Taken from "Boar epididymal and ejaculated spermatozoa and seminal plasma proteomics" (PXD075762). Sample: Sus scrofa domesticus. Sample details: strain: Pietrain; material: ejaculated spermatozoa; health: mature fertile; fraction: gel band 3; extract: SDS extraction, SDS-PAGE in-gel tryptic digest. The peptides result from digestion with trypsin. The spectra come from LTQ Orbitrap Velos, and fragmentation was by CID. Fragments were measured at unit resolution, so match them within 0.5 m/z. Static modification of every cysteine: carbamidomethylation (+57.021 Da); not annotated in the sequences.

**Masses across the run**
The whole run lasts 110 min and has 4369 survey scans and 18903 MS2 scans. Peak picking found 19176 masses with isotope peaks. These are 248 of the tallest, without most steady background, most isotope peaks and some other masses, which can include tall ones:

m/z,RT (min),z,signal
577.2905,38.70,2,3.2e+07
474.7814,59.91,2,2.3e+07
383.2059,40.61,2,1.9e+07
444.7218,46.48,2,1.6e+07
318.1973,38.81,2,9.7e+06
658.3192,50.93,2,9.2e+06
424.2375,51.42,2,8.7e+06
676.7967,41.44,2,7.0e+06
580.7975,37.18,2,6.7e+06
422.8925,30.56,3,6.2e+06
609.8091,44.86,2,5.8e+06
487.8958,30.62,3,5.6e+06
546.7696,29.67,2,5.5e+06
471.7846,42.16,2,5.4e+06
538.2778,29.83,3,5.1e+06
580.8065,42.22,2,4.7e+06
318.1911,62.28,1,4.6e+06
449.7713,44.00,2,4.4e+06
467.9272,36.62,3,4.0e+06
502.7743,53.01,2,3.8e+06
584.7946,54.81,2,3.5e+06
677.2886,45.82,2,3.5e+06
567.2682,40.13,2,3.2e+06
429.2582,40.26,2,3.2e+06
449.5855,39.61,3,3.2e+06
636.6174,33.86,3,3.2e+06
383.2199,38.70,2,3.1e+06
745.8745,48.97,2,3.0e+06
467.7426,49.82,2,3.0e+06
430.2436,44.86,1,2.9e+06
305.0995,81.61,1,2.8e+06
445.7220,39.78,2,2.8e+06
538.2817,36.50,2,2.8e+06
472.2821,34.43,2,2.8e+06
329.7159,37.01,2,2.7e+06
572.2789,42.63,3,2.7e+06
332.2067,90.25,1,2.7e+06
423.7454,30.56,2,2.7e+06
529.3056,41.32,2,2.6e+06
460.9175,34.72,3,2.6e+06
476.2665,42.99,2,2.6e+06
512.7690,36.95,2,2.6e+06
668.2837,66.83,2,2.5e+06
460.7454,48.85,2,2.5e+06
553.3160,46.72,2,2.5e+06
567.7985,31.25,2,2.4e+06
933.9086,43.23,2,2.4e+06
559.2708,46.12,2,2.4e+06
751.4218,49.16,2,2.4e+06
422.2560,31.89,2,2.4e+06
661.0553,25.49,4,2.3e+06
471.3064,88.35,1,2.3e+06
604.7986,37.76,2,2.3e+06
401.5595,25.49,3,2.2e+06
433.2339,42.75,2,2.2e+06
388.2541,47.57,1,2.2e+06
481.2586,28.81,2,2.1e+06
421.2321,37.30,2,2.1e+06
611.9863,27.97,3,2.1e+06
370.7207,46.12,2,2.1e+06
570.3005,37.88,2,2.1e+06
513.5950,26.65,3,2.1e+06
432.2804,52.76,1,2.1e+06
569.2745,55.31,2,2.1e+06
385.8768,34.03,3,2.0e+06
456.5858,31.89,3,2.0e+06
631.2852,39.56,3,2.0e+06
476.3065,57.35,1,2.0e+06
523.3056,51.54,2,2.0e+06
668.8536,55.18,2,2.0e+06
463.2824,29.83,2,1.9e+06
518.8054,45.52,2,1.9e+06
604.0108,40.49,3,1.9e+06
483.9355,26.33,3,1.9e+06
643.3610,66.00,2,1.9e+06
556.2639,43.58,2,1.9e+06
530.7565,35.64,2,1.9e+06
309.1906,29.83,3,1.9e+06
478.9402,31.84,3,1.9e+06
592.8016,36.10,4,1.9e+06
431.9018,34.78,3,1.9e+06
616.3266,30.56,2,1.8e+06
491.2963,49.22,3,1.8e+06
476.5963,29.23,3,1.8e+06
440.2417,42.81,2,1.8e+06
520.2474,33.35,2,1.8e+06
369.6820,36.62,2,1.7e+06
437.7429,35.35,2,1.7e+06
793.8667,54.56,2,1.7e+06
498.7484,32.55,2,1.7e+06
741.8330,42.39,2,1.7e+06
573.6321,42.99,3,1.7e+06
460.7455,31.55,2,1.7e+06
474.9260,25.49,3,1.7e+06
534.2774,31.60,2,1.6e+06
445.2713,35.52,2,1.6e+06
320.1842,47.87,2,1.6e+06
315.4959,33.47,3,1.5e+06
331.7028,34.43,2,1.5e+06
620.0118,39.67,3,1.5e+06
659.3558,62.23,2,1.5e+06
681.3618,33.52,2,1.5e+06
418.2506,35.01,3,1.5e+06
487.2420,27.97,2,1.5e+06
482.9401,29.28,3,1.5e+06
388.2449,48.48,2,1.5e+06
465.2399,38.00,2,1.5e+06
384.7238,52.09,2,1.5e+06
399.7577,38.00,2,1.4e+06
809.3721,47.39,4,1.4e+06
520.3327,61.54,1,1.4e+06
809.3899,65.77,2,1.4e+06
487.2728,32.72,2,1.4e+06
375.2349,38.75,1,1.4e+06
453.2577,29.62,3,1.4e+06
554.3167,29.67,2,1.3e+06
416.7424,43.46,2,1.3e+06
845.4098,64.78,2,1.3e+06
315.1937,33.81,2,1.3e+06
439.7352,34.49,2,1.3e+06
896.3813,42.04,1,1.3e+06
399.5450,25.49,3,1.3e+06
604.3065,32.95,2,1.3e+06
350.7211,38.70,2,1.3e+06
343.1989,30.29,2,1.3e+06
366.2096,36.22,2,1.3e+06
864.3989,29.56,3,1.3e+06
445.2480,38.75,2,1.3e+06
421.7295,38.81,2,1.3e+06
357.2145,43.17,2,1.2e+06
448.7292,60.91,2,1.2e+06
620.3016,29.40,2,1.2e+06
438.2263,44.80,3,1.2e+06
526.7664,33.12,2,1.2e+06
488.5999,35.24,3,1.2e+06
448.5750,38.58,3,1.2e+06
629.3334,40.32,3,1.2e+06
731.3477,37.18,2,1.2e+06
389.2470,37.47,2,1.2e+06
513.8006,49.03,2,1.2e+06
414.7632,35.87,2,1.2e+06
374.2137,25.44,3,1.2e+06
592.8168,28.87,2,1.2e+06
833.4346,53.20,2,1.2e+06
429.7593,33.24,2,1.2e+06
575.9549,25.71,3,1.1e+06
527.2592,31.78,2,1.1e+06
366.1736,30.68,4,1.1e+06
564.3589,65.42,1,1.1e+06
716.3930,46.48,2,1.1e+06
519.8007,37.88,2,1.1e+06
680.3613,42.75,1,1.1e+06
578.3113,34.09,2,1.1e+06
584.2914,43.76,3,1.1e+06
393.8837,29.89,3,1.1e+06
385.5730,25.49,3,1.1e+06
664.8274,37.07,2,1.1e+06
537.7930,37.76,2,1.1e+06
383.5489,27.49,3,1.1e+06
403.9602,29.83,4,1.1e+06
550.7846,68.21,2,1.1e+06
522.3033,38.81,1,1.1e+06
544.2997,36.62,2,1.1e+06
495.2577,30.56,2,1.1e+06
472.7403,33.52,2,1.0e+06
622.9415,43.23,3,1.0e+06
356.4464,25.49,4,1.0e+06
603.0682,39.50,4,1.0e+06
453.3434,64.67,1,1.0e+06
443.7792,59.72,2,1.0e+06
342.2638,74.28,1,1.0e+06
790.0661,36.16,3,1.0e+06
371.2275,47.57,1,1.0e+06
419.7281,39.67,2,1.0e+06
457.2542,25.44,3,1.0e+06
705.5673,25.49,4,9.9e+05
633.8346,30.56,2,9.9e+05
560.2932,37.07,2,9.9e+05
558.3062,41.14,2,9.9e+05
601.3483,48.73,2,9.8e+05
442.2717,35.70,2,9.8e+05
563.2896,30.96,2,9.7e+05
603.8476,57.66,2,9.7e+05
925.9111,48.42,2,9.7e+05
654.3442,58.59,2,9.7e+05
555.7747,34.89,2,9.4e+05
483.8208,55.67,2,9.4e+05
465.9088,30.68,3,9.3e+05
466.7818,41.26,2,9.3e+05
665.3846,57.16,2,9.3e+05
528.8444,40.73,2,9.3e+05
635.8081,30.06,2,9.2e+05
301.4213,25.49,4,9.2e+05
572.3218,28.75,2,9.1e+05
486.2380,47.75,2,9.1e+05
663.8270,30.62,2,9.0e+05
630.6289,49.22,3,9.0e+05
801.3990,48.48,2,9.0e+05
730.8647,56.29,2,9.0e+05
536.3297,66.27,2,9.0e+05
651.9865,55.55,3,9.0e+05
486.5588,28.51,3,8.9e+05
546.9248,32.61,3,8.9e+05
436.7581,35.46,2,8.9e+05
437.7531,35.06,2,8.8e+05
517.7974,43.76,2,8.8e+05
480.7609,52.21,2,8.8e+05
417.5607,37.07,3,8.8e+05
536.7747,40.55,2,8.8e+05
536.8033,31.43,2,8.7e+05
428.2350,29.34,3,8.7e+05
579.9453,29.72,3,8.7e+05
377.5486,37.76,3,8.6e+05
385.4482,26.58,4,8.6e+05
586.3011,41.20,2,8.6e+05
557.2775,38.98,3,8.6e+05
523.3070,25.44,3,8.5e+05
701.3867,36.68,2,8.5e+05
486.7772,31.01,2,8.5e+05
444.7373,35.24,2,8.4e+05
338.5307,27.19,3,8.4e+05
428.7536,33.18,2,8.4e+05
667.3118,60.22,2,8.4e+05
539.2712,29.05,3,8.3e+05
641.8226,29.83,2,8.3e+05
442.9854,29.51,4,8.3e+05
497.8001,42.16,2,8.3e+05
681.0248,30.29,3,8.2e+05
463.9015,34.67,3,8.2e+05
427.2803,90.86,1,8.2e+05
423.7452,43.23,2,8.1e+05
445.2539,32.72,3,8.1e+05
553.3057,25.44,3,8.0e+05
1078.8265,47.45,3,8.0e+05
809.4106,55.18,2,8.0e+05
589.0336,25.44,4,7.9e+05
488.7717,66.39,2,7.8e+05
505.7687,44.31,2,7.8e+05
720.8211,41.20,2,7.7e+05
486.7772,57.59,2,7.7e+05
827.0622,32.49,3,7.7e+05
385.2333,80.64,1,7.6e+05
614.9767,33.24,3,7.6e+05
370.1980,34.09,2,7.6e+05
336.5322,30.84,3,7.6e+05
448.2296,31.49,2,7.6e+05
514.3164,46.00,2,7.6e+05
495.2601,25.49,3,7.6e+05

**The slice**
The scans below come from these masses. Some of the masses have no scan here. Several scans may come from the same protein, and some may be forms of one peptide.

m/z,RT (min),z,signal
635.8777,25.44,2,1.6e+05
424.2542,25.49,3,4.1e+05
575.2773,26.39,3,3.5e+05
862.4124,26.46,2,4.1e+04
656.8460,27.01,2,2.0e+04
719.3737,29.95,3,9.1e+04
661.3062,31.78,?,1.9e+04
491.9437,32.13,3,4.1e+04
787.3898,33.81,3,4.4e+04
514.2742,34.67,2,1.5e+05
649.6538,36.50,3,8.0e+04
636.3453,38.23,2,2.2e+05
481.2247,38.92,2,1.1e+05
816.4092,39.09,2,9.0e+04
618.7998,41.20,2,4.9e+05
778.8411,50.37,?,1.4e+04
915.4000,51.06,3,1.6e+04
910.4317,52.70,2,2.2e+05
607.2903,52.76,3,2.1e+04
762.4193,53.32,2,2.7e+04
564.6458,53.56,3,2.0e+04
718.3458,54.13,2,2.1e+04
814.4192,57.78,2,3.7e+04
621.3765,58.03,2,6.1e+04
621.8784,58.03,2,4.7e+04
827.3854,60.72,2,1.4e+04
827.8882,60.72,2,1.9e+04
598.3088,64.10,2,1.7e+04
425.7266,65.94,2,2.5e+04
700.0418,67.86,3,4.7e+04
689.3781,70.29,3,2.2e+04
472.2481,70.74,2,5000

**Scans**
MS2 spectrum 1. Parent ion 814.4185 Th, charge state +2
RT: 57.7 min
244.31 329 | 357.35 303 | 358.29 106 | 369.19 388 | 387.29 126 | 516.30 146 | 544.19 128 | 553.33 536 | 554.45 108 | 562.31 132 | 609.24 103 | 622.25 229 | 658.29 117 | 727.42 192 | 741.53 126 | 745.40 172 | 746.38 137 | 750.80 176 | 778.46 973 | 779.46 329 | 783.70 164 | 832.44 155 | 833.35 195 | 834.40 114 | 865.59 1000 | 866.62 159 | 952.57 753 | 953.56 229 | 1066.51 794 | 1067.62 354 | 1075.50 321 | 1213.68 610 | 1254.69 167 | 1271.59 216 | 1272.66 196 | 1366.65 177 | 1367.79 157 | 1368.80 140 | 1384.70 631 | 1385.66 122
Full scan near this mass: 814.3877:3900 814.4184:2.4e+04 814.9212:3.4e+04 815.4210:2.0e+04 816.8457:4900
Peak annotations: 244.31 = y2 +PK; 357.35 = y3 +L; 553.33 = y5 +PV; 778.46 = y7 +PQ; 865.59 = y8 +S; 952.57 = y9 +S; 1066.51 = y10 +N; 1213.68 = y11 +F; 562.31 = b5; 1075.50 = b10; 1271.59 = b12 +PV; 1384.70 = b13 +L; 544.19 = b5-H2O; 658.29 = b6-H2O; 745.40 = b7-H2O; 832.44 = b8-H2O; 833.35 = b8-NH3; 1366.65 = b13-H2O; 387.29 = a4; 358.29 = y3 isotope; 554.45 = y5 isotope; 779.46 = y7 isotope; 834.40 = b8-NH3 isotope; 866.62 = y8 isotope; 953.56 = y9 isotope; 1067.62 = y10 isotope; 1272.66 = b12 isotope; 1367.79 = b13-H2O isotope; 1385.66 = b13 isotope
Leading candidate: EGDIFNSSPQPVLPK
Reliability: secure
Source protein: Thioredoxin domain-containing protein (A0A8D1LRF0)

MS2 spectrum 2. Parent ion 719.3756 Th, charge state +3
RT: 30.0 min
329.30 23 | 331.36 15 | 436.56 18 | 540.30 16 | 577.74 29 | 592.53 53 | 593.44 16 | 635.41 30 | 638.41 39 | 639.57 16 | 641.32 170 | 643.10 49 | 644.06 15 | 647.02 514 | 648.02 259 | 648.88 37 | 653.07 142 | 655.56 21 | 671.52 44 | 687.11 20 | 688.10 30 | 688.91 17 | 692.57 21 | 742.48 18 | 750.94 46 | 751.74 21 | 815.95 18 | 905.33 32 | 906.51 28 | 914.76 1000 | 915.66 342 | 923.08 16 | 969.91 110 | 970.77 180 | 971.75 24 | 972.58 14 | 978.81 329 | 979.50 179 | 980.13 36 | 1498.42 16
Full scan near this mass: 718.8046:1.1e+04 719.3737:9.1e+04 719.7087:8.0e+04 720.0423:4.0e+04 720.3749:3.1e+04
Peak annotations: 592.53 = y11(2+); 643.10 = y12(2+) +T; 750.94 = y14(2+) +TD; 577.74 = y16(3+) +TE; 914.76 = y17(2+) +P; 978.81 = y18(2+) +Q; 653.07 = y18(3+); 329.30 = b3 +TVQ; 655.56 = y6-H2O; 638.41 = b6-H2O; 647.02 = y18-H2O(3+) or y18-NH3(3+); 969.91 = y18-H2O(2+) or y18-NH3(2+); 639.57 = b6-H2O isotope
Leading candidate: TVQPTETDTPKSPTQTIPSK
Reliability: probable
Source protein: Thioredoxin domain-containing protein (A0A8D1LRF0)

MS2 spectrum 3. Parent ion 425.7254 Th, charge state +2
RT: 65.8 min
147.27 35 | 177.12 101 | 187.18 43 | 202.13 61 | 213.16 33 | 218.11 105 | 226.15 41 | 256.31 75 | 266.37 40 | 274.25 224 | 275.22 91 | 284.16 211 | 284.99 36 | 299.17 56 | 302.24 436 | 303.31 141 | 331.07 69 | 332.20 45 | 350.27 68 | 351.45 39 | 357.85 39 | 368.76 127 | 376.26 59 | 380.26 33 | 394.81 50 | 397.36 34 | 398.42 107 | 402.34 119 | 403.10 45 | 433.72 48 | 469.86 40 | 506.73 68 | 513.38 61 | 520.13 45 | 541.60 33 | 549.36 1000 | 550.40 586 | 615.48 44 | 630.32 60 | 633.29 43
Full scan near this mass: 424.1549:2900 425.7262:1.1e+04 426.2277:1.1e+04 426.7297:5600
Peak annotations: 147.27 = y1 +K; 218.11 = y2 +A; 402.34 = y4 +AL; 549.36 = y5 +F; 302.24 = b2 +DW; 520.13 = b4 +FA; 633.29 = b5 +L; 284.16 = b2-H2O; 274.25 = a2
Leading candidate: DWFALAK
Reliability: secure
Source protein: Regulator of G-protein signaling 22 (A0A8D0V3Z3)

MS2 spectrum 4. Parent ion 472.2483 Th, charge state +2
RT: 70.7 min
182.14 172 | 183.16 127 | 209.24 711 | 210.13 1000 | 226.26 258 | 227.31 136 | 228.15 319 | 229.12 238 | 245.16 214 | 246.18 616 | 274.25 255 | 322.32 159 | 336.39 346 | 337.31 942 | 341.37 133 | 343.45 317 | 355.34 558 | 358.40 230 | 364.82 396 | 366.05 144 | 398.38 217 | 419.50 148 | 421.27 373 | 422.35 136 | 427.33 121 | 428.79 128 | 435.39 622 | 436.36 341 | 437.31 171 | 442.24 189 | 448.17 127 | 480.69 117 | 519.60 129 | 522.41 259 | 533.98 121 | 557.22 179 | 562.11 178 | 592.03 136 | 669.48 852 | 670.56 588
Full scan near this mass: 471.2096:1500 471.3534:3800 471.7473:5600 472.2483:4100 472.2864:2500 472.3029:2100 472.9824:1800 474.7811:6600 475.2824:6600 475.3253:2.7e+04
Peak annotations: 322.32 = y2 +FR; 435.39 = y3 +L; 522.41 = y4 +S; 669.48 = y5 +F; 274.25 = b2 +CL; 421.27 = b3 +F; 246.18 = a2; 422.35 = b3 isotope
Leading candidate: CLFSLFR selected as M+1
Reliability: outside chance
Lower-ranked matches: YKETFQK - outside chance
Another sequence also explains some of the peaks.

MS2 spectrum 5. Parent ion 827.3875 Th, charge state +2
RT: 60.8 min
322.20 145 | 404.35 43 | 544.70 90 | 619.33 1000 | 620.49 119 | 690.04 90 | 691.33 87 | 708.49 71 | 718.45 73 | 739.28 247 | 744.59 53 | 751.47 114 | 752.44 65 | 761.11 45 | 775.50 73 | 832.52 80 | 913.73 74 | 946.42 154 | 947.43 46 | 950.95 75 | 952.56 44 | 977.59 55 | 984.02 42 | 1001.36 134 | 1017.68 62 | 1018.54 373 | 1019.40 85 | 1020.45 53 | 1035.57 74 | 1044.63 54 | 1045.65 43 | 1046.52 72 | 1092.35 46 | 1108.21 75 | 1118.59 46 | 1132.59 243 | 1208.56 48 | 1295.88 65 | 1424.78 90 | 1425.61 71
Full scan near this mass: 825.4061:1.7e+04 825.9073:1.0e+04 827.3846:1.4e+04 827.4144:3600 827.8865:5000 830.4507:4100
Peak annotations: 322.20 = y2 +FR; 619.33 = y5 +PAE; 718.45 = y6 +V; 832.52 = y7 +N; 946.42 = y8 +N; 1424.78 = y11 +EYW; 708.49 = b5; 1035.57 = b8 +NNV; 691.33 = b5-NH3; 1018.54 = b8-NH3; 1132.59 = y9 or b9; 620.49 = y5 isotope; 947.43 = y8 isotope; 1019.40 = b8-NH3 isotope; 1425.61 = y11 isotope
Leading candidate: QTEYWNNVPAEFR
Reliability: secure
Source protein: Regulator of G-protein signaling 22 (A0A8D0V3Z3)

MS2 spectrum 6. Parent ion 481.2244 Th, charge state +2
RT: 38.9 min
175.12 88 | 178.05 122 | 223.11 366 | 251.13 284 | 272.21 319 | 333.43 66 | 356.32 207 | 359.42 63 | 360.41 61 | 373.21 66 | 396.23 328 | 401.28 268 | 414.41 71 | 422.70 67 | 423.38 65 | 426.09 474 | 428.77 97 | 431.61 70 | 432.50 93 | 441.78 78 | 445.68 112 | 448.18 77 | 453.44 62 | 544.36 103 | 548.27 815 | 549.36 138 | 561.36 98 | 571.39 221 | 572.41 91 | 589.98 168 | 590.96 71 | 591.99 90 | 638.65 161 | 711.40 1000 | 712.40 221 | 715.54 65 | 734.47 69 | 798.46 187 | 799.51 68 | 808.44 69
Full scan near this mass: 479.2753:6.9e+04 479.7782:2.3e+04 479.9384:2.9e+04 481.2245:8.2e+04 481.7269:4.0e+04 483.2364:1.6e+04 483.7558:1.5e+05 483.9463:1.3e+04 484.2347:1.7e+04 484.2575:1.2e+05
Peak annotations: 175.12 = y1 +R; 272.21 = y2 +P; 401.28 = y3 +E; 548.27 = y4 +F; 711.40 = y5 +Y; 356.32 = y5(2+); 798.46 = y6 +S; 251.13 = b2 +YS; 414.41 = b3 +Y; 561.36 = b4 +F; 396.23 = b3-H2O; 223.11 = a2; 549.36 = y4 isotope; 712.40 = y5 isotope; 799.51 = y6 isotope
Leading candidate: YSYFEPR
Reliability: secure
Source protein: Leucine-rich repeat and guanylate kinase domain-containing protein (A0A8D0XM37)

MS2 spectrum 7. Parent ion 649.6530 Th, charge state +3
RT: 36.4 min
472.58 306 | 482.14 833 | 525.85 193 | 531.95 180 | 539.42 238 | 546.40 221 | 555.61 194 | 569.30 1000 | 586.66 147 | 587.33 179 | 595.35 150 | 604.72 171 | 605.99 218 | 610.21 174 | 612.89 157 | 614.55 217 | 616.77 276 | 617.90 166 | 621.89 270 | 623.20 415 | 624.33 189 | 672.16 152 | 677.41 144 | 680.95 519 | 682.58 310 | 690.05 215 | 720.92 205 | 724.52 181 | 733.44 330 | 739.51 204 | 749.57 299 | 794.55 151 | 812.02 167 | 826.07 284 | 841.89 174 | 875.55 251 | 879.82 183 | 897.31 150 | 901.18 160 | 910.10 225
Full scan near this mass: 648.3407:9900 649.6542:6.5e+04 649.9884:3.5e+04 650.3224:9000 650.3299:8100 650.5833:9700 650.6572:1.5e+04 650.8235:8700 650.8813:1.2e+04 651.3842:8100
Peak annotations: 482.14 = y4; 569.30 = y5 +S; 682.58 = y6 +I; 739.51 = y7 +G; 910.10 = y17(2+); 525.85 = b9(2+); 604.72 = b11(2+) +GT; 690.05 = b13(2+) +GI; 733.44 = b14(2+) +S; 680.95 = b13-H2O(2+)
Leading candidate: KVEDTTCDTGTGISPLPR
Reliability: probable
Source protein: Regulator of G-protein signaling 22 (A0A8D0V3Z3)

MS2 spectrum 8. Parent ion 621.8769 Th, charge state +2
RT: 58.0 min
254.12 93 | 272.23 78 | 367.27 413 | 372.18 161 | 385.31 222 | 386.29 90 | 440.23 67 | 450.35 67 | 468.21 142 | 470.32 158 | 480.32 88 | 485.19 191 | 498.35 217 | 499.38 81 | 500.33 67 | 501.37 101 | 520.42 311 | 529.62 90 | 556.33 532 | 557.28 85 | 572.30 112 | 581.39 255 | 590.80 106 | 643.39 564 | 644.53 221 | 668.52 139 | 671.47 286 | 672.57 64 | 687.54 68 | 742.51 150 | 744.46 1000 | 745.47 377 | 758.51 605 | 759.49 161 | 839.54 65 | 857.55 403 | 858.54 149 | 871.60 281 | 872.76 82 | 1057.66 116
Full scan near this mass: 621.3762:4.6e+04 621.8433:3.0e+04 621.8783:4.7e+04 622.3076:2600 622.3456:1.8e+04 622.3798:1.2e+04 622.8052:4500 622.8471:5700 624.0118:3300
Peak annotations: 556.33 = y6; 643.39 = y7 +S; 744.46 = y8 +T; 857.55 = y9 +L; 1057.66 = y11 +SL; 529.62 = y11(2+); 272.23 = b3 +AIS; 385.31 = b4 +L; 498.35 = b5 +L; 839.54 = y9-H2O; 520.42 = y11-H2O(2+); 254.12 = b3-H2O; 367.27 = b4-H2O; 480.32 = b5-H2O; 581.39 = b6-H2O; 668.52 = b7-H2O; 470.32 = a5; 499.38 = b5 isotope; 557.28 = y6 isotope; 644.53 = y7 isotope; 745.47 = y8 isotope; 858.54 = y9 isotope
Leading candidate: AISLLTSPAAGLK selected as M+1
Reliability: secure
Source protein: Nuclear protein MDM1 (MDM1, A0A8D0ZA97)

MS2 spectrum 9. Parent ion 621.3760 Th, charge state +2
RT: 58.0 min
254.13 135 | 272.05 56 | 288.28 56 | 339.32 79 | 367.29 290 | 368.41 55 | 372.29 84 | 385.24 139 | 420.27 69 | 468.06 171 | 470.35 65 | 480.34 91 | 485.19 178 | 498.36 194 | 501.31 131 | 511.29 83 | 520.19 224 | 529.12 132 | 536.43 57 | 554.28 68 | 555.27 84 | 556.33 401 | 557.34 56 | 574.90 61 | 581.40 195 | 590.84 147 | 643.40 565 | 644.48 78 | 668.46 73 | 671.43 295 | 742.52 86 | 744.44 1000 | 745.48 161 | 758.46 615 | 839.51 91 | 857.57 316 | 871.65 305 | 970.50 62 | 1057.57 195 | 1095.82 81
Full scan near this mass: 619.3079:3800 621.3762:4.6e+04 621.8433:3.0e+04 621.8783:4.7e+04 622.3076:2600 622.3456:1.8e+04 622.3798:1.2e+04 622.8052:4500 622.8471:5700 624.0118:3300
Peak annotations: 556.33 = y6; 643.40 = y7 +S; 744.44 = y8 +T; 857.57 = y9 +L; 970.50 = y10 +L; 1057.57 = y11 +S; 272.05 = b3 +AIS; 385.24 = b4 +L; 498.36 = b5 +L; 839.51 = y9-H2O; 420.27 = y9-H2O(2+); 254.13 = b3-H2O; 367.29 = b4-H2O; 480.34 = b5-H2O; 581.40 = b6-H2O; 668.46 = b7-H2O; 470.35 = a5; 368.41 = b4-H2O isotope; 557.34 = y6 isotope; 644.48 = y7 isotope; 745.48 = y8 isotope
Leading candidate: AISLLTSPAAGLK
Reliability: secure
Source protein: Nuclear protein MDM1 (MDM1, A0A8D0ZA97)

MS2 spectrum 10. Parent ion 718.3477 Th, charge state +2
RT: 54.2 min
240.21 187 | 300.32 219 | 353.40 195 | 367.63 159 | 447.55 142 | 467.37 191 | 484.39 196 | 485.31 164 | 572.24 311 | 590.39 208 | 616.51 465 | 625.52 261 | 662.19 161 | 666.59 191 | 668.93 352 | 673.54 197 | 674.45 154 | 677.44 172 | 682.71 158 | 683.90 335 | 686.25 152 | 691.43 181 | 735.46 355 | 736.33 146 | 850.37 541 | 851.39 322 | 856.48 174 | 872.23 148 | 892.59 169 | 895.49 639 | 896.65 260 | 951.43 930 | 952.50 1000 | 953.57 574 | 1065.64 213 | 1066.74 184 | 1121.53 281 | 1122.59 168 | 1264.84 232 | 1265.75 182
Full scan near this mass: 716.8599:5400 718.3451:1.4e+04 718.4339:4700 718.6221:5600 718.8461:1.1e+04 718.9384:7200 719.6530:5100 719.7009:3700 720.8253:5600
Peak annotations: 572.24 = y4; 735.46 = y5 +Y; 850.37 = y6 +D; 951.43 = y7 +T; 1121.53 = y9 +GL; 625.52 = y10(2+) +Q; 668.93 = y11(2+) +S; 485.31 = b5 or y3; 736.33 = y5 isotope; 851.39 = y6 isotope; 1122.59 = y9 isotope
Leading candidate: VSQGLTDYSFYR
Reliability: secure
Source protein: Izumo protein immunoglobulin domain-containing protein (A0A8D1P032)

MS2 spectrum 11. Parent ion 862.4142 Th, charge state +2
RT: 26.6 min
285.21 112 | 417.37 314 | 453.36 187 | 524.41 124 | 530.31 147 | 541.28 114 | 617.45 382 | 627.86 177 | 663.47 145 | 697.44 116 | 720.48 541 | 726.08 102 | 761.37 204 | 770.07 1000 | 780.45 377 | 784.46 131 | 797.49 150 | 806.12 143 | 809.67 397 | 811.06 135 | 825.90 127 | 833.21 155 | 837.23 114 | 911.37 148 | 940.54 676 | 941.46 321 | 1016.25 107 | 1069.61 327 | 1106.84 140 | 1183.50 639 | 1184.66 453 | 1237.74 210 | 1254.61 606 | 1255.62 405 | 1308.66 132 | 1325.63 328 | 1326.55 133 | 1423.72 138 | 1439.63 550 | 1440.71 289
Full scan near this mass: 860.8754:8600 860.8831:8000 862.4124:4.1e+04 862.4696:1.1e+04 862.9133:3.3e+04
Peak annotations: 417.37 = y3 +NKR; 530.31 = y4 +I; 617.45 = y5 +S; 780.45 = y6 +Y; 940.54 = y7 +C; 1069.61 = y8 +E; 1183.50 = y9 +N; 1254.61 = y10 +A; 627.86 = y10(2+); 1325.63 = y11 +A; 663.47 = y11(2+); 1439.63 = y12 +N; 720.48 = y12(2+); 770.07 = y13(2+) +V; 285.21 = b3 +NAV; 541.28 = b6 +NAA; 784.46 = b8 +NE; 1308.66 = y11-NH3; 453.36 = b5-NH3; 524.41 = b6-NH3; 941.46 = y7 isotope; 1184.66 = y9 isotope; 1255.62 = y10 isotope; 1326.55 = y11 isotope; 1440.71 = y12 isotope
Leading candidate: NAVNAANECYSINKR
Reliability: secure
Source protein: Disintegrin and metalloproteinase domain-containing protein 20-like (A0A4X1U2Z8)

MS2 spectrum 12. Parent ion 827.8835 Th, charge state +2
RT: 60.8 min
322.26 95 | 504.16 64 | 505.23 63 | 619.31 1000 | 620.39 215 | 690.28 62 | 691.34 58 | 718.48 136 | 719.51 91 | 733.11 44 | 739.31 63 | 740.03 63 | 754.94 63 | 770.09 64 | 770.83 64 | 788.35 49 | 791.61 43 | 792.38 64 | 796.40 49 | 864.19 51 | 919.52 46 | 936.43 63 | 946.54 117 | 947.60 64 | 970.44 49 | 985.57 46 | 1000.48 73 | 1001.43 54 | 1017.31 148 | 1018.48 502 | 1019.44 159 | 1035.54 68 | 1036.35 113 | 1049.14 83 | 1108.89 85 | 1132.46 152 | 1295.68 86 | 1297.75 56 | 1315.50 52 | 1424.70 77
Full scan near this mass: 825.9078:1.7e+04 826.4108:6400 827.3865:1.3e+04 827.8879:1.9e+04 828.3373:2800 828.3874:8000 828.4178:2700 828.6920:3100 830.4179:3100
Peak annotations: 322.26 = y2 +FR; 619.31 = y5 +PAE; 718.48 = y6 +V; 946.54 = y8 +NN; 1295.68 = y10 +YW; 1424.70 = y11 +E; 936.43 = b7; 1035.54 = b8 +V; 504.16 = b4-H2O; 690.28 = b5-H2O; 919.52 = b7-NH3; 1018.48 = b8-NH3; 1315.50 = b11-NH3; 1132.46 = b9 or y9; 620.39 = y5 isotope; 947.60 = y8 isotope; 1019.44 = b8-NH3 isotope
Leading candidate: QTEYWNNVPAEFR selected as M+1
Reliability: secure
Source protein: Regulator of G-protein signaling 22 (A0A8D0V3Z3)

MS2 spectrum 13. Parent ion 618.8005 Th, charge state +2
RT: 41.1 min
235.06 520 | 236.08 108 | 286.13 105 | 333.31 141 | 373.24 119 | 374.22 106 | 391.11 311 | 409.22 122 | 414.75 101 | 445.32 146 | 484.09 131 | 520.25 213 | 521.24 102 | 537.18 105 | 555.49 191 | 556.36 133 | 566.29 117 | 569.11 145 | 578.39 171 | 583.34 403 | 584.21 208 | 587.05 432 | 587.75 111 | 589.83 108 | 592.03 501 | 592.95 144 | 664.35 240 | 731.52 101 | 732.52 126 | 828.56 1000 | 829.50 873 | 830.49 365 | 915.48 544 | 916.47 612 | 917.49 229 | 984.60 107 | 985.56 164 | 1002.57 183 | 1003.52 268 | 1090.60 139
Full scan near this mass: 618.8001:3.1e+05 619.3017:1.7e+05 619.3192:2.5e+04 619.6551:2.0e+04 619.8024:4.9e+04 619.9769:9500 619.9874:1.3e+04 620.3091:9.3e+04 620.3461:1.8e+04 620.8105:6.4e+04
Peak annotations: 333.31 = y2 +WK; 731.52 = y6; 828.56 = y7 +P; 414.75 = y7(2+); 915.48 = y8 +S; 1002.57 = y9 +S; 235.06 = b2 +M[Oxidation]S; 409.22 = b4 +SS; 1090.60 = b10; 984.60 = y9-H2O; 985.56 = y9-NH3; 391.11 = b4-H2O
Leading candidate: M[Oxidation]SSSPLPSTWK
Reliability: secure
Source protein: Protein MENT (C4H1orf56, A0A8D0XNL4)

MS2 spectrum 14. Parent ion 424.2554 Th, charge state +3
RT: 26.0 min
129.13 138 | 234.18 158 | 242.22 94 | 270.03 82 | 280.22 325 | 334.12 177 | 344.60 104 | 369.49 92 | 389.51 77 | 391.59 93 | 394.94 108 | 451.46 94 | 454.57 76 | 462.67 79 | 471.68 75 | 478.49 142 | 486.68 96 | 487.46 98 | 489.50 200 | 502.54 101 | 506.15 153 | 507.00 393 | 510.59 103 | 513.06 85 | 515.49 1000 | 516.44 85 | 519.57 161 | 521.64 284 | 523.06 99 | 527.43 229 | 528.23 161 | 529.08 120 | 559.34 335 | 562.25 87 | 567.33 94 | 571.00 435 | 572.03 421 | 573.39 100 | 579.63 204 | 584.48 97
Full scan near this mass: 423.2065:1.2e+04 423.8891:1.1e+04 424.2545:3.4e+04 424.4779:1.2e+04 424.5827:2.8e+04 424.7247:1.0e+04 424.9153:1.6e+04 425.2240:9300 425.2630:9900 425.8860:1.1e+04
Peak annotations: 234.18 = y2 +SK; 559.34 = y5 +PVE; 280.22 = y5(2+); 515.49 = y9(2+); 242.22 = b2 +KI; 584.48 = b5 +GVW; 454.57 = b8(2+) +KPV; 519.57 = b9(2+) +E; 129.13 = y1-H2O
Leading candidate: KIGVWKPVESK
Reliability: secure
Source protein: Regulator of G-protein signaling 22 (A0A8D0V3Z3)

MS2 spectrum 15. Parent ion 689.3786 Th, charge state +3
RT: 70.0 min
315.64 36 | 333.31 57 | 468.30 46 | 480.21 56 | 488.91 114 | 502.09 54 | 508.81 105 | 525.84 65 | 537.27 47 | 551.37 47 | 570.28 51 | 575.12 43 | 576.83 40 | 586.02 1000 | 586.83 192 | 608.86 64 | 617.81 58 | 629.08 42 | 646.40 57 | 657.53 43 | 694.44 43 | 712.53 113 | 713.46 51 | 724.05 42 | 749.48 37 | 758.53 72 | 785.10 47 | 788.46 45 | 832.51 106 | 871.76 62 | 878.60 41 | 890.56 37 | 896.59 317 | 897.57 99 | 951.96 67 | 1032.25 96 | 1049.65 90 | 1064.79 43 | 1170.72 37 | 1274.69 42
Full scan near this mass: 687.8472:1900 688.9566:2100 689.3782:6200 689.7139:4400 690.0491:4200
Peak annotations: 333.31 = y2 +WK; 480.21 = y3 +F; 551.37 = y4 +A; 832.51 = y7 +PAL; 508.81 = y9(2+) +PS; 537.27 = y10(2+) +G; 1170.72 = y11 +P; 586.02 = y11(2+); 468.30 = b4; 712.53 = b6 +PF; 896.59 = b8 +PS; 525.84 = b10(2+) +PG; 617.81 = b12(2+) +PS; 758.53 = b15(2+) +PAL; 646.40 = y5-H2O; 694.44 = b6-H2O; 878.60 = b8-H2O; 608.86 = b12-H2O(2+); 657.53 = b13-H2O(2+); 749.48 = b15-H2O(2+); 785.10 = b16-H2O(2+); 713.46 = b6 isotope; 897.57 = b8 isotope
Leading candidate: LRPTPFPSPGPSPALAFWK
Reliability: secure
Source protein: Protein MENT (C4H1orf56, A0A8D0XNL4)

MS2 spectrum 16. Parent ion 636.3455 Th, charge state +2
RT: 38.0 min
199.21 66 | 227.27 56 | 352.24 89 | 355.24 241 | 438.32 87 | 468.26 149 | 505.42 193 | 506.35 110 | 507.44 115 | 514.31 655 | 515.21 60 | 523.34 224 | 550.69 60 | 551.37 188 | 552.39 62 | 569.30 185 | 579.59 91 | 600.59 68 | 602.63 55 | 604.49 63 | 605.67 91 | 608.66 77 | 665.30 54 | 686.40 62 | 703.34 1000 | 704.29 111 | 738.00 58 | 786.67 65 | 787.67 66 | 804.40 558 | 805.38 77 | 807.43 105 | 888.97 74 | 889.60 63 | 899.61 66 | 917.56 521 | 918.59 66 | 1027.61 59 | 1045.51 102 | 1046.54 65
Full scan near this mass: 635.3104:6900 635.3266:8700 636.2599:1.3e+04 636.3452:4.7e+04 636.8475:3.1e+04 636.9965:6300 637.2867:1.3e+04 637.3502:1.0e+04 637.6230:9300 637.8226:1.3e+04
Peak annotations: 703.34 = y6; 352.24 = y6(2+); 804.40 = y7 +T; 917.56 = y8 +L; 1045.51 = y9 +Q; 523.34 = y9(2+); 227.27 = b2 +IL; 355.24 = b3 +Q; 468.26 = b4 +L; 569.30 = b5 +T; 686.40 = y6-NH3; 1027.61 = y9-H2O; 514.31 = y9-H2O(2+); 551.37 = b5-H2O; 199.21 = a2; 704.29 = y6 isotope; 805.38 = y7 isotope; 918.59 = y8 isotope; 1046.54 = y9 isotope
Leading candidate: ILQLTPENSEK
Reliability: secure
Source protein: Leucine zipper protein 2 (LUZP2, A0A8D0WZU1)

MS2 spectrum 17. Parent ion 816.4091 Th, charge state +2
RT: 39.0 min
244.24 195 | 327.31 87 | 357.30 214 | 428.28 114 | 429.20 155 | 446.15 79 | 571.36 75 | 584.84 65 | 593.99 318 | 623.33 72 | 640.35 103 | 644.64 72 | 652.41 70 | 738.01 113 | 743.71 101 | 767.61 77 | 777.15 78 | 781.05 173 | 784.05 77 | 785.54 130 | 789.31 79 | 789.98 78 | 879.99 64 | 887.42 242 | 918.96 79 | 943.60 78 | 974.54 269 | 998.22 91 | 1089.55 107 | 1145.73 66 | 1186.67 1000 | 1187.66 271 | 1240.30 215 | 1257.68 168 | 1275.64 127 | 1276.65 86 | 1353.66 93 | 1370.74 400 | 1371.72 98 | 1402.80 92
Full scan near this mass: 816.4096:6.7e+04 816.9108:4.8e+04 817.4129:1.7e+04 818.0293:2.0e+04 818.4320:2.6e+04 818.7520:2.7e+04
Peak annotations: 244.24 = y2 +PK; 357.30 = y3 +L; 571.36 = y5 +TI; 887.42 = y8 +STQ; 974.54 = y9 +S; 1089.55 = y10 +D; 1186.67 = y11 +P; 593.99 = y11(2+); 644.64 = y12(2+) +T; 1402.80 = y13 +D; 446.15 = b4; 1275.64 = b12; 584.84 = y11-H2O(2+); 327.31 = b3-H2O; 428.28 = b4-H2O; 429.20 = b4-NH3; 640.35 = b6-H2O; 1257.68 = b12-H2O; 1370.74 = b13-H2O; 1187.66 = y11 isotope; 1276.65 = b12 isotope; 1371.72 = b13-H2O isotope
Leading candidate: QTDTPDSSTQTILPK
Reliability: secure
Source protein: Thioredoxin domain-containing protein (A0A8D1LRF0)

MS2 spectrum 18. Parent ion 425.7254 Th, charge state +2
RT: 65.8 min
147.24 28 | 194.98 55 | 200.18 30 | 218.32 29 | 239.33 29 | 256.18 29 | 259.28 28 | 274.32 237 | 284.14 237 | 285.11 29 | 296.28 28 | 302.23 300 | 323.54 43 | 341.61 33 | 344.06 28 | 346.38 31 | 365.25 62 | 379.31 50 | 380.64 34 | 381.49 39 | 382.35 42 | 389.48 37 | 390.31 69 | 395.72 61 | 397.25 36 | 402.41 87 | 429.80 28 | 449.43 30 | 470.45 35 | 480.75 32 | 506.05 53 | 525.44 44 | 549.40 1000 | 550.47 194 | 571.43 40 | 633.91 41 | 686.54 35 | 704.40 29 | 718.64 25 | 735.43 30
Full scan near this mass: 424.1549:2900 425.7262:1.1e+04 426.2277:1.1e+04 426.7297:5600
The same precursor as scan 3 and at about the same time. Recurring here: that scan's b2, y1, y2, y4 and y5.
Peak annotations: 147.24 = y1 +K; 218.32 = y2 +A; 402.41 = y4 +AL; 549.40 = y5 +F; 735.43 = y6 +W; 302.23 = b2 +DW; 449.43 = b3 +F; 704.40 = b6 +ALA; 200.18 = y2-H2O; 284.14 = b2-H2O; 686.54 = b6-H2O; 274.32 = a2; 550.47 = y5 isotope
Leading candidate: DWFALAK
Reliability: secure
Source protein: Regulator of G-protein signaling 22 (A0A8D0V3Z3)

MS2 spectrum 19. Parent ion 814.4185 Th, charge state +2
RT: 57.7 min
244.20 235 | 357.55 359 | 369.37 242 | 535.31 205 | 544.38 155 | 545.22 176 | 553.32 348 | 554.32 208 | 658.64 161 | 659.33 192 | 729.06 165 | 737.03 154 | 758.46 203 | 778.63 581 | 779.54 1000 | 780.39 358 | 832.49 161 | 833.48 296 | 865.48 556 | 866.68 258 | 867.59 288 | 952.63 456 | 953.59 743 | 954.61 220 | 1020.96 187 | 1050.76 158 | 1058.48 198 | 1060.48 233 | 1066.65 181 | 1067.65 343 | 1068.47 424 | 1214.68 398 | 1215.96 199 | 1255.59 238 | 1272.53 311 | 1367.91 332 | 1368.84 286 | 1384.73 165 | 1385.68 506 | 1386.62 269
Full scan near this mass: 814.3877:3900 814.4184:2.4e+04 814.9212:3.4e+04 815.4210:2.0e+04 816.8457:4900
The same precursor as scan 1 and at about the same time. The peaks in common include that scan's b13, y2, y3, y5, y7, y8, y9 and y10.
Peak annotations: 244.20 = y2 +PK; 357.55 = y3 +L; 553.32 = y5 +PV; 778.63 = y7 +PQ; 865.48 = y8 +S; 952.63 = y9 +S; 1066.65 = y10 +N; 1384.73 = b13; 535.31 = y5-H2O; 544.38 = b5-H2O; 659.33 = b6-NH3; 832.49 = b8-H2O; 833.48 = b8-NH3; 1058.48 = b10-NH3; 866.68 = y8 isotope
Leading candidate: EGDIFNSSPQPVLPK
Reliability: secure
Source protein: Thioredoxin domain-containing protein (A0A8D1LRF0)

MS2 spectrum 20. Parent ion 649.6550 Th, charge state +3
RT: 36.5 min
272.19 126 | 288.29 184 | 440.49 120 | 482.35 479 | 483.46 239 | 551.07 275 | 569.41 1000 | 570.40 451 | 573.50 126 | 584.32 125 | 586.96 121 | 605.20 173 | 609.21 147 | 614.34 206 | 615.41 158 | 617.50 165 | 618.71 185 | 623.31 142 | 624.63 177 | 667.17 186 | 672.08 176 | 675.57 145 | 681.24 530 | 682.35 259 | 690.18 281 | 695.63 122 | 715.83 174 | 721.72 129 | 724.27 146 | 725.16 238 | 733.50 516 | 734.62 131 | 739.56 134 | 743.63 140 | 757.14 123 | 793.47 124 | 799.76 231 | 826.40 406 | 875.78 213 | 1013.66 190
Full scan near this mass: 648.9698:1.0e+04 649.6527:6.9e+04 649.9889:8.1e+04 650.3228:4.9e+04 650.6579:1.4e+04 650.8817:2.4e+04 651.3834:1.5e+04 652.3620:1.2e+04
The same precursor as scan 7 and at about the same time. The peaks in common include scan 7's b11(2+), b13(2+), b14(2+), y4, y5 and y7.
Peak annotations: 272.19 = y2 +PR; 482.35 = y4 +PL; 569.41 = y5 +S; 739.56 = y7 +GI; 573.50 = b5; 605.20 = b11(2+); 690.18 = b13(2+) +GI; 733.50 = b14(2+) +S; 681.24 = b13-H2O(2+) or b13-NH3(2+); 570.40 = y5 isotope
Leading candidate: KVEDTTCDTGTGISPLPR
Reliability: probable
Source protein: Regulator of G-protein signaling 22 (A0A8D0V3Z3)

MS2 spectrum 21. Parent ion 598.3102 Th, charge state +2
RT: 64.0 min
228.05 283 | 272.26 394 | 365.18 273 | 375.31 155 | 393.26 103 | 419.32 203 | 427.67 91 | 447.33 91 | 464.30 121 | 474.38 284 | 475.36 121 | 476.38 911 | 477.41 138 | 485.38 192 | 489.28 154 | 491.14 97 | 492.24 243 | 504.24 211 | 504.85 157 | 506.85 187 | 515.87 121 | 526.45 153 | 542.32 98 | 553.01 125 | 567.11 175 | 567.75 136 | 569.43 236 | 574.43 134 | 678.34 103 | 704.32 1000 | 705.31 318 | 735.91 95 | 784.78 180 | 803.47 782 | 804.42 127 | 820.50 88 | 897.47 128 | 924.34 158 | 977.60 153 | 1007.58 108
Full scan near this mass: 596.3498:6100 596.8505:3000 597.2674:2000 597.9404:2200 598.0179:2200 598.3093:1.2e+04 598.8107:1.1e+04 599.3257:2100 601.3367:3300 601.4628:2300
Peak annotations: 272.26 = y2 +PR; 419.32 = y3 +F; 476.38 = y4 +G; 704.32 = y6 +LD; 803.47 = y7 +V; 1007.58 = y9 +GF; 504.24 = y9(2+); 393.26 = b4; 492.24 = b5 +V; 924.34 = b9; 228.05 = b3-H2O; 375.31 = b4-H2O; 474.38 = b5-H2O; 365.18 = a4; 475.36 = b5-H2O isotope; 477.41 = y4 isotope; 705.31 = y6 isotope; 804.42 = y7 isotope
Leading candidate: STGFVLDGFPR
Reliability: secure
Source protein: Adenylate kinase 9 (A0A8D1LHV1)

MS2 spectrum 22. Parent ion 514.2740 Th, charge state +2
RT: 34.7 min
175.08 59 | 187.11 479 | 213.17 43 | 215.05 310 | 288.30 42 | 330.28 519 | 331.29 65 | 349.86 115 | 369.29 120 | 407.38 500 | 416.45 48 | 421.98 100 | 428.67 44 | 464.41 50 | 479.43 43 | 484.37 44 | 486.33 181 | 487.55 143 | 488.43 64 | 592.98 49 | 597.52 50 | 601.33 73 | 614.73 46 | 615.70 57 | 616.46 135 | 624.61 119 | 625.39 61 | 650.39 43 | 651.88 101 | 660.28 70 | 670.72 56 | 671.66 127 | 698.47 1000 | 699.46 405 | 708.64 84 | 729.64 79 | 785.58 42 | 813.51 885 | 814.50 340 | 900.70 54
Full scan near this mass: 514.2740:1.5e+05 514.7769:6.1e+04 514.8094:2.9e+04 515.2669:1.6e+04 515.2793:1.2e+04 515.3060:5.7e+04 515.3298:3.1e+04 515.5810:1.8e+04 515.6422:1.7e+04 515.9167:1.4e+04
Peak annotations: 175.08 = y1 +R; 288.30 = y2 +I; 486.33 = y4 +PT; 601.33 = y5 +D; 698.47 = y6 +P; 349.86 = y6(2+); 813.51 = y7 +D; 407.38 = y7(2+); 215.05 = b2 +TL; 330.28 = b3 +D; 187.11 = a2; 699.46 = y6 isotope; 814.50 = y7 isotope
Leading candidate: TLDPDPTIR
Reliability: secure
Source protein: Exportin-2 (CSE1L, A0A0B8RZM8)

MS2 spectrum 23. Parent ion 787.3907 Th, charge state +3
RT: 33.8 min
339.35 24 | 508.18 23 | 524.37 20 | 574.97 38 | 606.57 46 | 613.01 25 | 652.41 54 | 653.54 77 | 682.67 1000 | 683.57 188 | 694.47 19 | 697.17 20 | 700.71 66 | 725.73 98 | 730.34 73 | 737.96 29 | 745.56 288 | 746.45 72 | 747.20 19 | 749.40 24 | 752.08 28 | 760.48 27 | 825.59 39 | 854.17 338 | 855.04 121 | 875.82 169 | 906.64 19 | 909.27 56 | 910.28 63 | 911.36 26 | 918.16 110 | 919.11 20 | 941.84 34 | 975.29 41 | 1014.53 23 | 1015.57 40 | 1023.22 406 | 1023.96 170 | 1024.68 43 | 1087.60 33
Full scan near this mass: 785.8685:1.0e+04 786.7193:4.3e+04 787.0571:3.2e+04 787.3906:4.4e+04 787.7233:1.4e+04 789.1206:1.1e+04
Peak annotations: 1014.53 = y12; 653.54 = y15(2+) +GPH; 745.56 = y17(2+) +PS; 825.59 = y18(2+) +C; 854.17 = y19(2+) +G; 918.16 = y20(2+) +Q; 1023.22 = y22(2+) +PL; 682.67 = y22(3+); 1087.60 = y23(2+) +E; 725.73 = y23(3+); 524.37 = b5; 652.41 = b6 +Q
Leading candidate: LAEPLQGCPSGPHPSAAGGPAATSK selected as M+2
Reliability: probable
Source protein: Speriolin (A0A8D0NCJ6)

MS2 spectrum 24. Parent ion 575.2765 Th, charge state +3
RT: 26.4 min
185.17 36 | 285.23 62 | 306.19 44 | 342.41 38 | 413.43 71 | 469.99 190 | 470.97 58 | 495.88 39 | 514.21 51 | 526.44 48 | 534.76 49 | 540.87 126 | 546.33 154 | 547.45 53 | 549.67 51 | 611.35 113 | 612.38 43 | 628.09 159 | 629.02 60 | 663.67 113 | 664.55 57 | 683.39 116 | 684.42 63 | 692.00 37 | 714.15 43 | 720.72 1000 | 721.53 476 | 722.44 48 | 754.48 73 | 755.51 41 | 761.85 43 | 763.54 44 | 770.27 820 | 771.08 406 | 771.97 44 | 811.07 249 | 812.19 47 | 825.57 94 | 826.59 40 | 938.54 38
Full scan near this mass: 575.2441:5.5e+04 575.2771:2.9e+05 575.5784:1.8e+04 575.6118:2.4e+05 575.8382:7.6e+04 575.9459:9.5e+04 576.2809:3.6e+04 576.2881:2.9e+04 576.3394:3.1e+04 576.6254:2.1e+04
The same neutral mass as scan 11, in a different charge state and at about the same time. Shared peaks include scan 11's b6, y10(2+), y11(2+), y12(2+) and y13(2+).
Peak annotations: 628.09 = y10(2+); 663.67 = y11(2+) +A; 720.72 = y12(2+) +N; 770.27 = y13(2+) +V; 469.99 = b5; 540.87 = b6 +A; 470.97 = b5 isotope
Leading candidate: NAVNAANECYSINKR
Reliability: probable
Source protein: Disintegrin and metalloproteinase domain-containing protein 20-like (A0A4X1U2Z8)

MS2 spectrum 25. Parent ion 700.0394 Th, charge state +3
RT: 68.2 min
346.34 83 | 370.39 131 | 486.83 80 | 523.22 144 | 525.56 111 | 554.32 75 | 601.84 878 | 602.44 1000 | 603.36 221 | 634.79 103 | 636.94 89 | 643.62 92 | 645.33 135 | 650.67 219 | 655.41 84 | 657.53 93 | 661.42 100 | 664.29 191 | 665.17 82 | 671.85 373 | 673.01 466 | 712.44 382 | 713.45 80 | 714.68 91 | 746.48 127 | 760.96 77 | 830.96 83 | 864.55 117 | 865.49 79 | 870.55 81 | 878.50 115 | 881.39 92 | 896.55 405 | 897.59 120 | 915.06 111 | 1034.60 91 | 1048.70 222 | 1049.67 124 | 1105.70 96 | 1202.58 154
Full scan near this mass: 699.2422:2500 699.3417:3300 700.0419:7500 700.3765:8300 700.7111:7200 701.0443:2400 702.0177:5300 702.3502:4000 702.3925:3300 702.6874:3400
Peak annotations: 864.55 = y7; 1048.70 = y9 +PS; 1105.70 = y10 +G; 1202.58 = y11 +P; 601.84 = y11(2+); 645.33 = y12(2+) +S; 915.06 = y17(2+); 712.44 = b6; 896.55 = b8 +PS; 878.50 = b8-H2O; 657.53 = b13-H2O(2+); 713.45 = b6 isotope; 865.49 = y7 isotope; 897.59 = b8 isotope; 1049.67 = y9 isotope
Leading candidate: LRPTPFPSPGPSPALAFW[Dioxidation]K
Reliability: outside chance
Source protein: Protein MENT (C4H1orf56, A0A8D0XNL4), if the peptide is right

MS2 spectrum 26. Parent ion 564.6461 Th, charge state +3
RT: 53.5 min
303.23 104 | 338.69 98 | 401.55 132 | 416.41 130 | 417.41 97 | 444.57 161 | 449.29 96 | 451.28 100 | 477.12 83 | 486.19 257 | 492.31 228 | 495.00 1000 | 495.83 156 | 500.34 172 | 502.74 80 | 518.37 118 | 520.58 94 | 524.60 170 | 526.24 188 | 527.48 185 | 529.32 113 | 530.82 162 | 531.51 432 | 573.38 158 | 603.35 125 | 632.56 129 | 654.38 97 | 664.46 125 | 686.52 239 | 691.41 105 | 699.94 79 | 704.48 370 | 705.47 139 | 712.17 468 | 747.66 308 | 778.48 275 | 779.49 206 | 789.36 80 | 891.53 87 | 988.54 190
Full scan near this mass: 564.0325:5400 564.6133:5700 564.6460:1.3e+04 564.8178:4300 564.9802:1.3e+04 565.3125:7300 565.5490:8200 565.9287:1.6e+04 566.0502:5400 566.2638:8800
Peak annotations: 303.23 = y2 +QR; 416.41 = y3 +L; 691.41 = y5 +FQ; 778.48 = y6 +S; 891.53 = y7 +L; 988.54 = y8 +P; 495.00 = y8(2+); 712.17 = y12(2+); 747.66 = y13(2+) +A; 704.48 = b7; 401.55 = b8(2+) +P; 573.38 = b6-H2O; 686.52 = b13-H2O(2+) or b7-H2O; 705.47 = b7 isotope
Leading candidate: TPAPSHLPLSFQLQR
Reliability: secure
Source protein: Coiled-coil domain-containing protein 87 (A0A8D0TS42)

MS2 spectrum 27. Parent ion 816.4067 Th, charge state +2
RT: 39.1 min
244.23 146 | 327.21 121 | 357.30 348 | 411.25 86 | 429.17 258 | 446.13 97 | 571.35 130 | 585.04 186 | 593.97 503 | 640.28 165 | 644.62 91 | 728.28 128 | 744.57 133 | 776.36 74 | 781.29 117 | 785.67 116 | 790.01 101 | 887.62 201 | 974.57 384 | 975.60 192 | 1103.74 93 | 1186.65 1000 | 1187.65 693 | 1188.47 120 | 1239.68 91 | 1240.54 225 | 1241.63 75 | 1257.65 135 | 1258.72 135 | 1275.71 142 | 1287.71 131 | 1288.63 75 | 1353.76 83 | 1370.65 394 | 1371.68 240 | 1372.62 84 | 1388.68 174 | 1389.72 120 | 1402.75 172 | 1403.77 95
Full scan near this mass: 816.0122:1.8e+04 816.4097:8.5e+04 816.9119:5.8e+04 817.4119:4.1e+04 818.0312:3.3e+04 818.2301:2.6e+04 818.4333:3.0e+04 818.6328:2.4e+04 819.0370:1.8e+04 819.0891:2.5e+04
The same precursor as scan 17 and at about the same time. Shared peaks include scan 17's y3, y5, y8, y9, y11, y11(2+), y12(2+) and y13.
Peak annotations: 244.23 = y2 +PK; 357.30 = y3 +L; 571.35 = y5 +TI; 887.62 = y8 +STQ; 974.57 = y9 +S; 1186.65 = y11 +PD; 593.97 = y11(2+); 1287.71 = y12 +T; 644.62 = y12(2+); 1402.75 = y13 +D; 446.13 = b4; 1275.71 = b12; 1388.68 = b13 +L; 585.04 = y11-H2O(2+); 327.21 = b3-H2O; 429.17 = b4-NH3; 640.28 = b6-H2O; 728.28 = b7-NH3; 1257.65 = b12-H2O; 1370.65 = b13-H2O; 975.60 = y9 isotope; 1187.65 = y11 isotope; 1258.72 = b12-H2O isotope; 1288.63 = y12 isotope; 1389.72 = b13 isotope; 1403.77 = y13 isotope
Leading candidate: QTDTPDSSTQTILPK
Reliability: secure
Source protein: Thioredoxin domain-containing protein (A0A8D1LRF0)

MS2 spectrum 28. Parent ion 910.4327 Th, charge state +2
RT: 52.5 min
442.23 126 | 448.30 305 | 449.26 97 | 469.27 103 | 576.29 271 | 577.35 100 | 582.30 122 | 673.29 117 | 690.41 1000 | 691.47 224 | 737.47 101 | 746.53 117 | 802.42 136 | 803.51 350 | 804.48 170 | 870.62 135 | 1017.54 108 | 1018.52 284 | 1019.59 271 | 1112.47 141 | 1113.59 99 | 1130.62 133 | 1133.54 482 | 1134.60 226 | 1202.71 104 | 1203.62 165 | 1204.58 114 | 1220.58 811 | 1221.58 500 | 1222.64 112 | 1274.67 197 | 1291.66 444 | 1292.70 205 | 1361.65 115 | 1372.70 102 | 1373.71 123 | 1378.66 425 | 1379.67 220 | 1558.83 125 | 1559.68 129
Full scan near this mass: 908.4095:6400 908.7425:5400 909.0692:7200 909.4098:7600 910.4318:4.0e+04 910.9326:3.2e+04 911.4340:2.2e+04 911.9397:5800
Peak annotations: 448.30 = y3 +WSR; 576.29 = y4 +Q; 690.41 = y5 +N; 803.51 = y6 +L; 1018.52 = y8 +NT; 1133.54 = y9 +D; 1220.58 = y10 +S; 1291.66 = y11 +A; 1378.66 = y12 +S; 746.53 = y13(2+) +L; 442.23 = b5; 802.42 = b9; 1017.54 = b11 +NT; 1130.62 = b12 +L; 1372.70 = b14 +NQ; 1558.83 = b15 +W; 673.29 = y5-NH3; 1203.62 = y10-NH3; 1274.67 = y11-NH3; 1361.65 = y12-NH3; 737.47 = y13-H2O(2+); 582.30 = b7-H2O; 449.26 = y3 isotope; 577.35 = y4 isotope; 691.47 = y5 isotope; 804.48 = y6 isotope; 1134.60 = y9 isotope; 1204.58 = y10-NH3 isotope; 1221.58 = y10 isotope; 1292.70 = y11 isotope; 1379.67 = y12 isotope; 1559.68 = b15 isotope
Leading candidate: AAADLSASDNTLNQWSR
Reliability: secure
Source protein: Protein MENT (C4H1orf56, A0A8D0XNL4)

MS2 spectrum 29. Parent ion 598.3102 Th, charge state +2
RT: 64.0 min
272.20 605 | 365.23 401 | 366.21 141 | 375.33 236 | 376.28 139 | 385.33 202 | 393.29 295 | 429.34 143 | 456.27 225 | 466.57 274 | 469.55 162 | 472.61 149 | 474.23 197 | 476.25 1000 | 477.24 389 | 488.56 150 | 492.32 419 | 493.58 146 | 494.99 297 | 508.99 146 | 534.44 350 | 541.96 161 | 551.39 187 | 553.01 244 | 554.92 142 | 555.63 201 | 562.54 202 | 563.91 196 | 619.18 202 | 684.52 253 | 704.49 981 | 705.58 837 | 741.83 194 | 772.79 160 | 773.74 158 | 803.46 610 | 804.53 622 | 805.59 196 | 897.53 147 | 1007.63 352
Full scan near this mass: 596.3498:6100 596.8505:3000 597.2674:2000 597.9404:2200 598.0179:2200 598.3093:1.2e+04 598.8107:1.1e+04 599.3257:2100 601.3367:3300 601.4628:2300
Same precursor as scan 21 and at about the same time. Shared peaks include that scan's b4, b5, y2, y4, y6, y7 and y9.
Peak annotations: 272.20 = y2 +PR; 476.25 = y4 +GF; 704.49 = y6 +LD; 803.46 = y7 +V; 1007.63 = y9 +GF; 554.92 = y10(2+) +T; 393.29 = b4; 492.32 = b5 +V; 375.33 = b4-H2O; 474.23 = b5-H2O; 365.23 = a4; 477.24 = y4 isotope
Leading candidate: STGFVLDGFPR
Reliability: secure
Source protein: Adenylate kinase 9 (A0A8D1LHV1)

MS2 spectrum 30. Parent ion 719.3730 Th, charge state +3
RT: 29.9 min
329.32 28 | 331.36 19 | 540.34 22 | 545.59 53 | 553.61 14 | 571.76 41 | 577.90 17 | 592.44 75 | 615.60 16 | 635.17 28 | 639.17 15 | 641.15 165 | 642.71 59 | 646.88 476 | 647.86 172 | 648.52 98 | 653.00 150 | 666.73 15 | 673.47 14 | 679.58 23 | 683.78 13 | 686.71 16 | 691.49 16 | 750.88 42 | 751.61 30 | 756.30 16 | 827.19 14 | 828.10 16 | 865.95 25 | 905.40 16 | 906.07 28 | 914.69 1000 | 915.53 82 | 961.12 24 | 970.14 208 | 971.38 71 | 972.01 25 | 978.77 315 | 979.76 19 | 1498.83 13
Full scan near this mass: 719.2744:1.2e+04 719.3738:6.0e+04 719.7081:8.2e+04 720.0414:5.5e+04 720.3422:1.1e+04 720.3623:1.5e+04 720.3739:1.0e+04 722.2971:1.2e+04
The same precursor as scan 2 and at about the same time. Recurring here: scan 2's b3, y11(2+), y12(2+), y14(2+), y17(2+), y18(2+) and y18(3+).
Peak annotations: 592.44 = y11(2+); 642.71 = y12(2+) +T; 750.88 = y14(2+) +TD; 865.95 = y16(2+) +TE; 914.69 = y17(2+) +P; 978.77 = y18(2+) +Q; 653.00 = y18(3+); 329.32 = b3 +TVQ; 646.88 = y18-H2O(3+)
Leading candidate: TVQPTETDTPKSPTQTIPSK
Reliability: secure
Source protein: Thioredoxin domain-containing protein (A0A8D1LRF0)

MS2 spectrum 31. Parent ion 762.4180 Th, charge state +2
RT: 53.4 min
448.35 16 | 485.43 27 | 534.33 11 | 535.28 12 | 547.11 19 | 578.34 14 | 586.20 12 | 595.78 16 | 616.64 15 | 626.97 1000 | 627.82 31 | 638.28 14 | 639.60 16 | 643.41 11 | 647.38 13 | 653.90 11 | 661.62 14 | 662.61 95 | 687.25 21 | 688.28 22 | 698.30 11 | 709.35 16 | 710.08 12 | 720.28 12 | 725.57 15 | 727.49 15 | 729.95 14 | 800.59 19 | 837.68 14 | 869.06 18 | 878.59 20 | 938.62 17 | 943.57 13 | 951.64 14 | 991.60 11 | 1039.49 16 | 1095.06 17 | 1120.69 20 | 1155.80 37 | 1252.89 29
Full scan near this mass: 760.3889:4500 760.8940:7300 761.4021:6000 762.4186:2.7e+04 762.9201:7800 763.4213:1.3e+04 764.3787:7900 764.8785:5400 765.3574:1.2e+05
Peak annotations: 485.43 = y4; 1155.80 = y10; 1252.89 = y11 +P; 626.97 = y11(2+); 662.61 = y12(2+) +A
Leading candidate: SLAPPEEITTPQLK
Reliability: secure
Source protein: Leucine-rich repeat and guanylate kinase domain-containing protein (A0A8D0XM37)

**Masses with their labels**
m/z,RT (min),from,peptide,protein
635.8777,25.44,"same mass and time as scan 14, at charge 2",KIGVWKPVESK,Regulator of G-protein signaling 22 (A0A8D0V3Z3)
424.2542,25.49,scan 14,KIGVWKPVESK,Regulator of G-protein signaling 22 (A0A8D0V3Z3)
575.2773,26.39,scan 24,NAVNAANECYSINKR,Disintegrin and metalloproteinase domain-containing protein 20-like (A0A4X1U2Z8)
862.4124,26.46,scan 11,NAVNAANECYSINKR,Disintegrin and metalloproteinase domain-containing protein 20-like (A0A4X1U2Z8)
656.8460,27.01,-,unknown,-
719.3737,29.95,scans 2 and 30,TVQPTETDTPKSPTQTIPSK,Thioredoxin domain-containing protein (A0A8D1LRF0)
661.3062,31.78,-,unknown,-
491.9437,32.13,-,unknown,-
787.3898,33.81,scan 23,LAEPLQGCPSGPHPSAAGGPAATSK selected as M+2,Speriolin (A0A8D0NCJ6)
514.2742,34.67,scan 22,TLDPDPTIR,CSE1L
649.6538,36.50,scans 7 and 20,KVEDTTCDTGTGISPLPR,Regulator of G-protein signaling 22 (A0A8D0V3Z3)
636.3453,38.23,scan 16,ILQLTPENSEK,LUZP2
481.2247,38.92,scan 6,YSYFEPR,Leucine-rich repeat and guanylate kinase domain-containing protein (A0A8D0XM37)
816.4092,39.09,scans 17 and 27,QTDTPDSSTQTILPK,Thioredoxin domain-containing protein (A0A8D1LRF0)
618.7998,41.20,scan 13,M[Oxidation]SSSPLPSTWK,C4H1orf56
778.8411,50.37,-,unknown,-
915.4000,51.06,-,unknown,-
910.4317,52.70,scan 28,AAADLSASDNTLNQWSR,C4H1orf56
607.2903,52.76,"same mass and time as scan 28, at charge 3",AAADLSASDNTLNQWSR,C4H1orf56
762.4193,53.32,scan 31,SLAPPEEITTPQLK,Leucine-rich repeat and guanylate kinase domain-containing protein (A0A8D0XM37)
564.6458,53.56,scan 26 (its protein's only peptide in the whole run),TPAPSHLPLSFQLQR,Coiled-coil domain-containing protein 87 (A0A8D0TS42) (rests on one peptide)
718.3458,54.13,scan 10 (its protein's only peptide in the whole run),VSQGLTDYSFYR,Izumo protein immunoglobulin domain-containing protein (A0A8D1P032) (rests on one peptide)
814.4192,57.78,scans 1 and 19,EGDIFNSSPQPVLPK,Thioredoxin domain-containing protein (A0A8D1LRF0)
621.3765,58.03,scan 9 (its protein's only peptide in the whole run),AISLLTSPAAGLK,MDM1 (rests on one peptide)
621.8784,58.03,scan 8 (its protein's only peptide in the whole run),AISLLTSPAAGLK selected as M+1,MDM1 (rests on one peptide)
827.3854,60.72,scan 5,QTEYWNNVPAEFR,Regulator of G-protein signaling 22 (A0A8D0V3Z3)
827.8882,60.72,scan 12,QTEYWNNVPAEFR selected as M+1,Regulator of G-protein signaling 22 (A0A8D0V3Z3)
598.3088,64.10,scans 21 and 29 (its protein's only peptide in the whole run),STGFVLDGFPR,Adenylate kinase 9 (A0A8D1LHV1) (rests on one peptide)
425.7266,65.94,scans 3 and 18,DWFALAK,Regulator of G-protein signaling 22 (A0A8D0V3Z3)
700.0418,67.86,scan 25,LRPTPFPSPGPSPALAFW[Dioxidation]K (only a guess),"C4H1orf56, if the peptide is right"
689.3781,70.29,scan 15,LRPTPFPSPGPSPALAFWK,C4H1orf56
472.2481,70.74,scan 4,CLFSLFR selected as M+1 (only a guess),-

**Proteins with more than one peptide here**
- Scans 1, 2, 17, 19, 27 and 30: 3 peptides of Thioredoxin domain-containing protein (A0A8D1LRF0). These scans cover residues 82-111 and 227-246 of its 747 residues.
- Scans 3, 5, 7, 12, 14, 18 and 20: 4 peptides of Regulator of G-protein signaling 22 (A0A8D0V3Z3). These scans cover residues 708-714, 1309-1326, 1330-1342 and 1494-1504 of its 1760 residues.
- Scans 6 and 31: 2 peptides of Leucine-rich repeat and guanylate kinase domain-containing protein (A0A8D0XM37). These scans cover residues 523-529 and 610-623 of its 824 residues.
- Scans 13, 15 and 28: 3 peptides of Protein MENT (C4H1orf56, A0A8D0XNL4). These scans cover residues 149-176 and 295-313 of its 349 residues. Scan 25 may belong here too.